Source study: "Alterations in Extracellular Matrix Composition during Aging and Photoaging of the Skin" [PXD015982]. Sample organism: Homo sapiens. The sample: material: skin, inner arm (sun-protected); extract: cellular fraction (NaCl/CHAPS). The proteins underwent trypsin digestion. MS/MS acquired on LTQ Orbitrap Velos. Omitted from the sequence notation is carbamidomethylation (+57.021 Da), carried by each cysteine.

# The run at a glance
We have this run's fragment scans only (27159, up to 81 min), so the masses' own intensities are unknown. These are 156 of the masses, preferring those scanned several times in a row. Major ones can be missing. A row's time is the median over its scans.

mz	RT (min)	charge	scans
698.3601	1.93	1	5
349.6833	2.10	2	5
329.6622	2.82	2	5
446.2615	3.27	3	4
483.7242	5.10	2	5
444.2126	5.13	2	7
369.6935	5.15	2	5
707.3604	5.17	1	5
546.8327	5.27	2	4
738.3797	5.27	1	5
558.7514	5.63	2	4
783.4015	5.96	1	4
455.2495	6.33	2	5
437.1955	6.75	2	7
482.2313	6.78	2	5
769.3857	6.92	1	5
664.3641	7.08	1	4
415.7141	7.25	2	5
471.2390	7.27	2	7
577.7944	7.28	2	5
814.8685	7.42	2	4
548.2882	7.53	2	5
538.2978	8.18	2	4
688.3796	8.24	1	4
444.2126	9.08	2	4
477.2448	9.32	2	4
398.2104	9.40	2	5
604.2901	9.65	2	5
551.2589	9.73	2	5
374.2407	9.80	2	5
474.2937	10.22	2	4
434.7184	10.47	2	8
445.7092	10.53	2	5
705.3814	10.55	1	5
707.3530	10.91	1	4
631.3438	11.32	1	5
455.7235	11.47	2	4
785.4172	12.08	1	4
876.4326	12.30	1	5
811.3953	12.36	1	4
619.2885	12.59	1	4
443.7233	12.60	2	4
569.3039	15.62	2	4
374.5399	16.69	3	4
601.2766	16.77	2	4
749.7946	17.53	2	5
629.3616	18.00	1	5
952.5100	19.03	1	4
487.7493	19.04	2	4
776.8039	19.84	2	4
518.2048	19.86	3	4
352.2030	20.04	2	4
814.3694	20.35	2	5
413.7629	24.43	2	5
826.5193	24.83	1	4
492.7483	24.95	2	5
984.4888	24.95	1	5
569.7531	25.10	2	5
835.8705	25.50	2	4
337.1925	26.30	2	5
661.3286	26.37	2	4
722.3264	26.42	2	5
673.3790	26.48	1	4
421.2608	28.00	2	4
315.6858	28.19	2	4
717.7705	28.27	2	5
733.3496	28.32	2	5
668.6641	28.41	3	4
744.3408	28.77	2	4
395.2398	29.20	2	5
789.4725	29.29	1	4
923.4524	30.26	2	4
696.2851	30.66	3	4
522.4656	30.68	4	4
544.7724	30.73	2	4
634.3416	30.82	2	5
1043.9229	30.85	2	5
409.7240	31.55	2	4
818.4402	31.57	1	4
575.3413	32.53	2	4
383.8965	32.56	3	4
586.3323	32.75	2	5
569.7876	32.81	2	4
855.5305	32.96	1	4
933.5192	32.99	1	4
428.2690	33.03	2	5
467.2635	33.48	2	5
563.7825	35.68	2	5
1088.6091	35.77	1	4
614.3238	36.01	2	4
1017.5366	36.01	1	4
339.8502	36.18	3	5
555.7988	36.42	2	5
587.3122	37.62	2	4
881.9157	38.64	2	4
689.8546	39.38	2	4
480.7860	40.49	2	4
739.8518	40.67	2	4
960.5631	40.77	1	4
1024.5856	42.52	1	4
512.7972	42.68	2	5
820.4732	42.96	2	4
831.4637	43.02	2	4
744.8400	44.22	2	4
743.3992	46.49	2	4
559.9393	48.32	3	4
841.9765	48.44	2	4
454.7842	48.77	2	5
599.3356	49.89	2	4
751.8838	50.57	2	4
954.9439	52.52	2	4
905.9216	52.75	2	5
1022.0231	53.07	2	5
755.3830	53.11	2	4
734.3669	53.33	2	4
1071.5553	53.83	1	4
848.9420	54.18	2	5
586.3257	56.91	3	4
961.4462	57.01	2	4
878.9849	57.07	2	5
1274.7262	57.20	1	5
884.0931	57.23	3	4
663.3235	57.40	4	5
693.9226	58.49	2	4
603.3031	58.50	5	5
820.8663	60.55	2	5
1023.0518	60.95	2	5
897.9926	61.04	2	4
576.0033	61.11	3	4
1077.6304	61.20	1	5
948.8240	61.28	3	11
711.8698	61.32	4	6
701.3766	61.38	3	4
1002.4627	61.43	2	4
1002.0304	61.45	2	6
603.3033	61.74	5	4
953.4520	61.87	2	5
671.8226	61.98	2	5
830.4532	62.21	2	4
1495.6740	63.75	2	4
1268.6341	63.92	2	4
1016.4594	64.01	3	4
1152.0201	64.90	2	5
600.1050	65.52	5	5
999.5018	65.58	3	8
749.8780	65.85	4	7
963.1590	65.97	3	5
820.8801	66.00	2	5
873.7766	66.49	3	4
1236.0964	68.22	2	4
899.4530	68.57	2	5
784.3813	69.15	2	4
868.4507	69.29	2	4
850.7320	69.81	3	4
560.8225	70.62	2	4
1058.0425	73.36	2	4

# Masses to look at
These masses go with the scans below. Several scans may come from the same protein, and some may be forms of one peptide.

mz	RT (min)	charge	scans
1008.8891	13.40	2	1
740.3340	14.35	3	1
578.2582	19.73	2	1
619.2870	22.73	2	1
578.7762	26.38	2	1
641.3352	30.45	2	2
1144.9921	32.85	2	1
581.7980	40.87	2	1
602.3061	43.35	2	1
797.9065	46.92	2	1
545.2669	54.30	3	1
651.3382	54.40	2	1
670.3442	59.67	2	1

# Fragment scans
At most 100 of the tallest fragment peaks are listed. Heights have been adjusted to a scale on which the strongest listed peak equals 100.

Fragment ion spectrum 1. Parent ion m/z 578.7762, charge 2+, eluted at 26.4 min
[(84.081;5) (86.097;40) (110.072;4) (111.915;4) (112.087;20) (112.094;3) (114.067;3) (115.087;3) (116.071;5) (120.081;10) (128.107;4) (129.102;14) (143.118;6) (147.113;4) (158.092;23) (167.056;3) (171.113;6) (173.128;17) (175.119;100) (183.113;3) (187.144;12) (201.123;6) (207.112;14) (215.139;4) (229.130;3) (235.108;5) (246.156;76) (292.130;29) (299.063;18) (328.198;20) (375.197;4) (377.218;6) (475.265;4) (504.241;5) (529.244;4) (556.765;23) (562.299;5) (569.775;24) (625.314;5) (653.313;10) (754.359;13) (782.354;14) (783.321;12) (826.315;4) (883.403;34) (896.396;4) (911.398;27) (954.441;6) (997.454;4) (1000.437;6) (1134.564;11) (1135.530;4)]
First choice: VTLTSEEEAR with a sodium ion in place of a proton (+21.982 Da) (unlocalised) (90%)
Protein: L-lactate dehydrogenase A chain (LDHA, P00338)
Peak assignments:
- Imm-L/I, 86.097
- Imm-R-17, 112.087
- y1-17, 158.092
- a2, 173.128
- y1, 175.119
- b2-18, 183.113
- int. TL-28, 187.144
- b2, 201.123
- int. TL, 215.139
- y2-17, 229.130
- y2, 246.156
- y3, 375.197
- y4, 504.241
- y9(2+), 529.244
- parent-18(2+), 569.775
- a6, 625.314
- b6, 653.313
- a7, 754.359
- b7, 782.354
- y7-17, 826.315
- a8, 883.403
- b8, 911.398

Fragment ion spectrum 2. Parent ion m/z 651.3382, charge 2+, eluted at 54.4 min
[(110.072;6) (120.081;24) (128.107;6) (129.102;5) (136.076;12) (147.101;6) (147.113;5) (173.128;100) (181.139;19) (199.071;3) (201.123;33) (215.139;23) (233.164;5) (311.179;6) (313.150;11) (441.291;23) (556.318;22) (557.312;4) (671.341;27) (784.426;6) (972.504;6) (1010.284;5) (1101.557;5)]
First choice: SIESTLDDLFR[+6.0201] (99%)
Protein: Agrin (AGRN, O00468)
Peak assignments:
- Imm-F, 120.081
- a2, 173.128
- y1, 181.139
- b2, 201.123
- int. TL, 215.139
- y2-17, 311.179
- y3, 441.291
- y4, 556.318
- y5, 671.341
- y6, 784.426
- y8, 972.504
- y9, 1101.557

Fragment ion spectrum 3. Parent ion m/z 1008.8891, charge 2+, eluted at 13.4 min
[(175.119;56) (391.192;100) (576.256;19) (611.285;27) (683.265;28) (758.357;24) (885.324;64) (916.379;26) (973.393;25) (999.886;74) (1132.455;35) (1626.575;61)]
First choice: GSSVSQDSDSEGHSEDSER with a sodium ion in place of a proton (+21.982 Da); the site is not settled (40%)
Protein: Filaggrin (FLG, P20930), if the peptide is right
Peak assignments:
- y1, 175.119
- y3, 391.192
- b7, 683.265
- b9, 885.324
- y8, 916.379
- parent-18(2+), 999.886
- y10, 1132.455
- b16, 1626.575

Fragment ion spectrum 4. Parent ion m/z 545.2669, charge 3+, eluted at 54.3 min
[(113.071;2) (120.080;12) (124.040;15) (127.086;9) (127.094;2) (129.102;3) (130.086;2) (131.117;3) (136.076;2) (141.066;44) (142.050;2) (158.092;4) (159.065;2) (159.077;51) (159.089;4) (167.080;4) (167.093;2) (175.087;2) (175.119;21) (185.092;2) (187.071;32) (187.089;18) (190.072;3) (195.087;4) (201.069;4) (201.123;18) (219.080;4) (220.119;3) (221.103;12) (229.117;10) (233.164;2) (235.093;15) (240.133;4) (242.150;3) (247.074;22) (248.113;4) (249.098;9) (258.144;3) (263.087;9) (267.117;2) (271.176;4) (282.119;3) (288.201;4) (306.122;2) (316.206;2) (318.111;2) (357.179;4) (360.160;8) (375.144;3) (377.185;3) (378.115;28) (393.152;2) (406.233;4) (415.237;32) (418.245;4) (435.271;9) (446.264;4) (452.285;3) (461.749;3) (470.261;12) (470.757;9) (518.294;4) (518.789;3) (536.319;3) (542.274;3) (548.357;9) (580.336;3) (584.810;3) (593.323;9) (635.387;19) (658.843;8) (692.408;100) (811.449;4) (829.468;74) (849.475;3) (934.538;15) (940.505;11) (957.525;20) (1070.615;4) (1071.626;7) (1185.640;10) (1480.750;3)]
First choice: GEMMDLQHGSLFLR (99%)
Protein: L-lactate dehydrogenase A chain (LDHA, P00338)
Peak assignments:
- Imm-F, 120.080
- y1-17, 158.092
- a2, 159.077
- int. HG-28, 167.093
- y1, 175.119
- b2, 187.071
- int. HG, 195.087
- int. SL, 201.123
- int. MD-28, 219.080
- int. DL, 229.117
- int. MM-28, 235.093
- int. GSL-18, 240.133
- int. LQ, 242.150
- int. MD, 247.074
- int. GSL, 258.144
- int. MM, 263.087
- y2-17, 271.176
- int. HGS, 282.119
- y2, 288.201
- b3, 318.111
- int. DLQ, 357.179
- int. MDL, 360.160
- int. MMD, 378.115
- y7-18(2+), 406.233
- y7(2+), 415.237
- y3-17, 418.245
- y3, 435.271
- y8-18(2+), 470.261
- y8-17(2+), 470.757
- y4, 548.357
- y10-17(2+), 584.810
- y10(2+), 593.323
- y5, 635.387
- y11(2+), 658.843
- y6, 692.408
- y7-18, 811.449
- y7, 829.468
- y8-17, 940.505
- y8, 957.525
- y9, 1070.615
- y10, 1185.640

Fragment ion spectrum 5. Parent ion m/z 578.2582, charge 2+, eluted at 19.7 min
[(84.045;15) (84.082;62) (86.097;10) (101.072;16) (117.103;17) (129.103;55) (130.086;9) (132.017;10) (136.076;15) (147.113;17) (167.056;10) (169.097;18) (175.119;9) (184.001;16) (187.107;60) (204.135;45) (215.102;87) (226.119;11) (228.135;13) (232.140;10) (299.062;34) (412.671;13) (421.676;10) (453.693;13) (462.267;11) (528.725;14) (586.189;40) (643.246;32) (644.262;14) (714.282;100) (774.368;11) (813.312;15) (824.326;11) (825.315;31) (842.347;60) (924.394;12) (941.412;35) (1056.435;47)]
First choice: VDVQAGACEGK + a sodium ion in place of a proton (+21.982 Da) (site open) (90%)
Protein: Complement C4-B (C4B, P0C0L5) (or a close relative)
Peak assignments:
- Imm-Q-17, 84.045
- Imm-K-17, 84.082
- Imm-Q, 101.072
- y1-18, 129.103
- y1-17, 130.086
- y1, 147.113
- a2, 187.107
- y2, 204.135
- b2, 215.102
- int. VQ, 228.135
- y8-18(2+), 412.671
- y8(2+), 421.676
- y10(2+), 528.725
- y6, 643.246
- y7, 714.282
- y8-18, 824.326
- y8-17, 825.315
- y8, 842.347
- y9-17, 924.394
- y9, 941.412
- y10, 1056.435

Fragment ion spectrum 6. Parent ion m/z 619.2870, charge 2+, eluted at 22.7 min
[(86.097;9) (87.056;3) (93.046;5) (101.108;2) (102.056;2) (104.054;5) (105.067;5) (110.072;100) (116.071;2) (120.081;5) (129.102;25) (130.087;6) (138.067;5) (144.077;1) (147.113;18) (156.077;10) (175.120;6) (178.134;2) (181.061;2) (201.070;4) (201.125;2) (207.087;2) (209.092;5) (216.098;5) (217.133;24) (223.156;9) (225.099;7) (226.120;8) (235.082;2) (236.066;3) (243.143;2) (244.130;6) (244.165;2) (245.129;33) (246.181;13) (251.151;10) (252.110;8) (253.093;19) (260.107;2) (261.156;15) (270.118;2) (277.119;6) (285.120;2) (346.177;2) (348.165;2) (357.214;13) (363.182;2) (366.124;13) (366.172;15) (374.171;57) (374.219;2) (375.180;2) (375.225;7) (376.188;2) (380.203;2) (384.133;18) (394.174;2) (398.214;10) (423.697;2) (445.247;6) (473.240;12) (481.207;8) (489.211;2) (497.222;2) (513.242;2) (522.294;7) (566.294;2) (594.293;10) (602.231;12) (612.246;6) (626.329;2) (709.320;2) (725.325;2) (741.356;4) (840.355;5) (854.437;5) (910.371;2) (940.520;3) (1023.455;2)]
First choice: MDHLDIDHNK (99%)
Protein: Filaggrin (FLG, P20930)
Peak assignments:
- Imm-L/I, 86.097
- Imm-N, 87.056
- Imm-K, 101.108
- Imm-M, 104.054
- Imm-H, 110.072
- y1-18, 129.102
- y1-17, 130.087
- y1, 147.113
- y2-18, 243.143
- y2-17, 244.130
- y2, 261.156
- b3-18, 366.124
- y3-18, 380.203
- b3, 384.133
- y3, 398.214
- int. DHLD, 481.207
- b8(2+), 489.211
- b4, 497.222
- y4, 513.242
- b5, 612.246
- y5, 626.329
- b6, 725.325
- y6, 741.356
- b7, 840.355
- y7, 854.437

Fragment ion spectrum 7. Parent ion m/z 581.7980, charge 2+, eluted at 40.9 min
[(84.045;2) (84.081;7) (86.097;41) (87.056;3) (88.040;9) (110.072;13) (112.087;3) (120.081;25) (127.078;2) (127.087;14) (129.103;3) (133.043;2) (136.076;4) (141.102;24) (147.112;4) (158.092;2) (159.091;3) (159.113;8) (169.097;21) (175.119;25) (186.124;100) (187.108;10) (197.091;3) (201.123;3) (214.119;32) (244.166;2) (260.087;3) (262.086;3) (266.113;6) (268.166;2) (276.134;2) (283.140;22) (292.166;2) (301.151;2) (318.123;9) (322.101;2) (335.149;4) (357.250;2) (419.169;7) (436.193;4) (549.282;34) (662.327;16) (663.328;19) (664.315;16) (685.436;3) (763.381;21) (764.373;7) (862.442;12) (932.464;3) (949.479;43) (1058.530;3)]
First choice: NVSVVDLTCR (99%)
Protein: Glyceraldehyde-3-phosphate dehydrogenase (GAPDH, P04406)
Peak assignments:
- Imm-L/I, 86.097
- a1, 87.056
- Imm-D, 88.040
- Imm-R-17, 112.087
- Imm-C(cam), 133.043
- y1-17, 158.092
- int. VS-28, 159.113
- int. VS-18, 169.097
- y1, 175.119
- a2, 186.124
- int. VS, 187.108
- b2-17, 197.091
- b2, 214.119
- int. TC, 262.086
- b3-18, 283.140
- b3, 301.151
- y2-17, 318.123
- y2, 335.149
- y3-17, 419.169
- y3, 436.193
- y4, 549.282
- y5, 664.315
- y6, 763.381
- y7, 862.442
- y8-17, 932.464
- y8, 949.479

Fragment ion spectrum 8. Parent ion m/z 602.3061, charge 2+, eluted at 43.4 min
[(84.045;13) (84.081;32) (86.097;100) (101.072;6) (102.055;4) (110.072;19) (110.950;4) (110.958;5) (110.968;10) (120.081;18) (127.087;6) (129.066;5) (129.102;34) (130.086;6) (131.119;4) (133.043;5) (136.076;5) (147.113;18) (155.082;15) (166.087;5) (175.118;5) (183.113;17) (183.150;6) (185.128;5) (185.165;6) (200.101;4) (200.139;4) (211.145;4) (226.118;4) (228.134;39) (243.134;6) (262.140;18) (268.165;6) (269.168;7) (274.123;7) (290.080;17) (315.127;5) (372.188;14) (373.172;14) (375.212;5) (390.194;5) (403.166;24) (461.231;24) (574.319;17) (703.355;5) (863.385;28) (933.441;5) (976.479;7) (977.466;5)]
First choice: AGVLCELAQDK (99%)
Protein: Junction plakoglobin (JUP, P14923) (or a close relative)
Peak assignments:
- Imm-E-18, 84.045
- Imm-K-17, 84.081
- Imm-L/I, 86.097
- a2, 101.072
- Imm-E, 102.055
- b2, 129.066
- y1-18, 129.102
- y1-17, 130.086
- Imm-C(cam), 133.043
- y1, 147.113
- int. LA, 185.128
- int. AQ, 200.101
- a3, 200.139
- b3, 228.134
- int. EL, 243.134
- y2, 262.140
- int. LC, 274.123
- int. CE, 290.080
- int. AQD, 315.127
- y3-18, 372.188
- y3-17, 373.172
- y3, 390.194
- int. LCE, 403.166
- y4, 461.231
- y5, 574.319
- y6, 703.355
- y7, 863.385
- y8, 976.479

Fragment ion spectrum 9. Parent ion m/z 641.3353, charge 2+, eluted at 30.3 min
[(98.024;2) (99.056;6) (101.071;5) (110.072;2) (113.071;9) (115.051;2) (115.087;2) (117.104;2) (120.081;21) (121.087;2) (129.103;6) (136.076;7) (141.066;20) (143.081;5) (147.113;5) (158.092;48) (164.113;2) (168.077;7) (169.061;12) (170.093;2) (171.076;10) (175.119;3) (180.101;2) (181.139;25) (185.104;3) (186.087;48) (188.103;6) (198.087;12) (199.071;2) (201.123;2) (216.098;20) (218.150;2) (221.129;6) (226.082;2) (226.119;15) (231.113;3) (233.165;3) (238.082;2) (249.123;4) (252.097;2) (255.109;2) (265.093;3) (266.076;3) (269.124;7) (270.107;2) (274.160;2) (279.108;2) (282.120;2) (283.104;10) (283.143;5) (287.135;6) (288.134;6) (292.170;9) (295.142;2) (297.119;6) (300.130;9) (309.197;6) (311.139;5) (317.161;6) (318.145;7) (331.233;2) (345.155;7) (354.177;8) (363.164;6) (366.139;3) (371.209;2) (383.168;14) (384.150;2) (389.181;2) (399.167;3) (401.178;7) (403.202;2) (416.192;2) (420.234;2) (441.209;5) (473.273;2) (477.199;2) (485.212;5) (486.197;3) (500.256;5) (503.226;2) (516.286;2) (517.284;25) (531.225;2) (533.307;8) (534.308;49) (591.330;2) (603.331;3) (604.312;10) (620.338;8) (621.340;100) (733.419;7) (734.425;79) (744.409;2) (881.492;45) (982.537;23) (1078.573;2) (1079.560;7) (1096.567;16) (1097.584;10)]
First choice: NANTFISPQQR[+6.0201] (99%)
Protein: Matrix Gla protein (MGP, P08493)
Peak assignments:
- Imm-Q, 101.071
- Imm-F, 120.081
- a2, 158.092
- y1-17, 164.113
- b2-18, 168.077
- b2-17, 169.061
- y1, 181.139
- b2, 186.087
- int. NT-28, 188.103
- int. NT-18, 198.087
- int. IS, 201.123
- int. NT, 216.098
- int. TF-28, 221.129
- int. PQ, 226.119
- int. TF-18, 231.113
- int. TF, 249.123
- int. ANT-18, 269.124
- b3-18, 282.120
- b3-17, 283.104
- int. ANT, 287.135
- y2-17, 292.170
- b3, 300.130
- y2, 309.197
- int. NTF-18, 345.155
- int. PQQ, 354.177
- int. NTF, 363.164
- b4-18, 383.168
- b4-17, 384.150
- b4, 401.178
- y3-17, 420.234
- int. SPQQ, 441.209
- y4-17, 517.284
- b5-17, 531.225
- y4, 534.308
- y5-18, 603.331
- y5-17, 604.312
- y5, 621.340
- y6, 734.425
- y7, 881.492
- y8, 982.537
- y9-18, 1078.573
- y9-17, 1079.560

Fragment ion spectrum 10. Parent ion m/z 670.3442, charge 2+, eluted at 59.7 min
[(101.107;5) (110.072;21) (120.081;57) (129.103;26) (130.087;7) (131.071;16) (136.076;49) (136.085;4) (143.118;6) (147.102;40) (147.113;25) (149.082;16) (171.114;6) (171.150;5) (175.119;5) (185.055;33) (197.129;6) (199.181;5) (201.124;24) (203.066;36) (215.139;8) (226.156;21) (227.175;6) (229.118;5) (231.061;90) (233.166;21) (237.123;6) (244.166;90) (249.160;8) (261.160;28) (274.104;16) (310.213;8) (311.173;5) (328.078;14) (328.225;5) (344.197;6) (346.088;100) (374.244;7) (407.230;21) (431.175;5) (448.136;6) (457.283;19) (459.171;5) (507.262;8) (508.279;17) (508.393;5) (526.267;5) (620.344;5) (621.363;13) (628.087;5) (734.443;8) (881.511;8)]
First choice: DDDIFIITYPK (99%)
Protein: Sulfotransferase 2B1 (SULT2B1, O00204)
Peak assignments:
- Imm-K, 101.107
- Imm-F, 120.081
- y1-18, 129.103
- y1-17, 130.087
- Imm-Y, 136.076
- y1, 147.113
- int. IT-18, 197.129
- int. II-28, 199.181
- int. DI-28, 201.124
- a2, 203.066
- int. IT, 215.139
- y2-18, 226.156
- int. II, 227.175
- int. DI, 229.118
- b2, 231.061
- int. IF-28, 233.166
- y2, 244.166
- int. IF, 261.160
- int. IIT-18, 310.213
- b3-18, 328.078
- int. IIT, 328.225
- b3, 346.088
- int. IFI, 374.244
- y3, 407.230
- a4, 431.175
- b4, 459.171
- y4, 508.279
- y5, 621.363
- y6, 734.443
- y7, 881.511

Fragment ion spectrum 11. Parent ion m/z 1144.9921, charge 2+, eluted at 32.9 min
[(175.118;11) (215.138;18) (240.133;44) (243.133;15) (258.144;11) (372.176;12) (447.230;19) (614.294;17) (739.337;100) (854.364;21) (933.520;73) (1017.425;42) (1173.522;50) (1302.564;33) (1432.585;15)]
First choice: LEEKEDNEEGVYDYENTGR (99%)
Protein: Filaggrin (FLG, P20930)
Peak assignments:
- y1, 175.118
- a2, 215.138
- int. EK-18, 240.133
- b2, 243.133
- int. EK, 258.144
- b3, 372.176
- y4, 447.230
- y6, 739.337
- y7, 854.364
- y8, 1017.425
- y10, 1173.522
- y11, 1302.564

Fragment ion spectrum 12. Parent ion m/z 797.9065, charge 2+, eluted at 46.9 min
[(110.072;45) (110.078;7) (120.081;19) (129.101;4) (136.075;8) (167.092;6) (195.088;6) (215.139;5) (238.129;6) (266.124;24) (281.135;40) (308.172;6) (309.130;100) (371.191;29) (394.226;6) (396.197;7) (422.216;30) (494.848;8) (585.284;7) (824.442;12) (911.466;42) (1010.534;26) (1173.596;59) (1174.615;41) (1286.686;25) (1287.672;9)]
First choice: [+43.0058]-QHLYSVFDRATSK (40%)
Protein: Retinol-binding protein 3 (RBP3, P10745), if the peptide is right
Peak assignments:
- Imm-H, 110.072
- Imm-F, 120.081
- y1-18, 129.101
- Imm-Y, 136.075
- a2, 281.135
- b2, 309.130
- a3, 394.226
- b3, 422.216
- b4, 585.284
- y7, 824.442
- y9, 1010.534
- y10, 1173.596
- y11, 1286.686

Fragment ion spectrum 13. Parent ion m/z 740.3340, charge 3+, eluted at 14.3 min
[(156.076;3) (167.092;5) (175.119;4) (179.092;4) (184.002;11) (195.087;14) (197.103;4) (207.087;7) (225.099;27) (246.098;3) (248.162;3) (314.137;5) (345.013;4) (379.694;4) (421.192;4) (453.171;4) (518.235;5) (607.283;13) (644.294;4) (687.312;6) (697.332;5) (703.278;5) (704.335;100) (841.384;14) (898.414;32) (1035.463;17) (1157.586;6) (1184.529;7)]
First choice: HSTSQEGQDTIHGHPGSSSGGR (90%)
Protein: Filaggrin (FLG, P20930)
Peak assignments:
- int. HG-28, 167.092
- y1, 175.119
- int. HG, 195.087
- a2, 197.103
- b2-18, 207.087
- b2, 225.099
- y9(2+), 421.192
- y11(2+), 518.235
- y7, 607.283
- y8-17, 687.312
- y8, 704.335
- y9, 841.384
- y10, 898.414
- y11, 1035.463
- b11, 1184.529

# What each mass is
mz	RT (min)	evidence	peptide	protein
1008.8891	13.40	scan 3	GSSVSQDSDSEGHSEDSER with a sodium ion in place of a proton (+21.982 Da); the site is not settled (only a guess)	FLG, if the peptide is right
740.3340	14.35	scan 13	HSTSQEGQDTIHGHPGSSSGGR	FLG
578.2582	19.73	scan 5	VDVQAGACEGK plus a sodium ion in place of a proton (+21.982 Da), site not determined	C4B (or a close relative)
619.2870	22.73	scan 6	MDHLDIDHNK	FLG
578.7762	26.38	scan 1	VTLTSEEEAR + a sodium ion in place of a proton (+21.982 Da) (site open)	LDHA
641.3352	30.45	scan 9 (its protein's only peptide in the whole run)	NANTFISPQQR[+6.0201]	MGP (rests on one peptide)
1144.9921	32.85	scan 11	LEEKEDNEEGVYDYENTGR	FLG
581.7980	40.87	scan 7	NVSVVDLTCR	GAPDH
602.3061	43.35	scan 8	AGVLCELAQDK	JUP (or a close relative)
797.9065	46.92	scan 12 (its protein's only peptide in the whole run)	[+43.0058]-QHLYSVFDRATSK (only a guess)	RBP3, if the peptide is right (rests on one peptide)
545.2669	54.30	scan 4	GEMMDLQHGSLFLR	LDHA
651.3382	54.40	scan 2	SIESTLDDLFR[+6.0201]	AGRN
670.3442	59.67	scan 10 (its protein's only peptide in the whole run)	DDDIFIITYPK	SULT2B1 (rests on one peptide)

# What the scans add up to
- Scans 1 and 4: 2 peptides of L-lactate dehydrogenase A chain (LDHA, P00338). These scans cover residues 60-73 and 306-315 of its 332 residues.
- Scans 6, 11 and 13: 3 peptides of Filaggrin (FLG, P20930). These scans cover residues 58-67, 204-222 and 2452-2473 of its 4061 residues. Scan 3 may belong here too.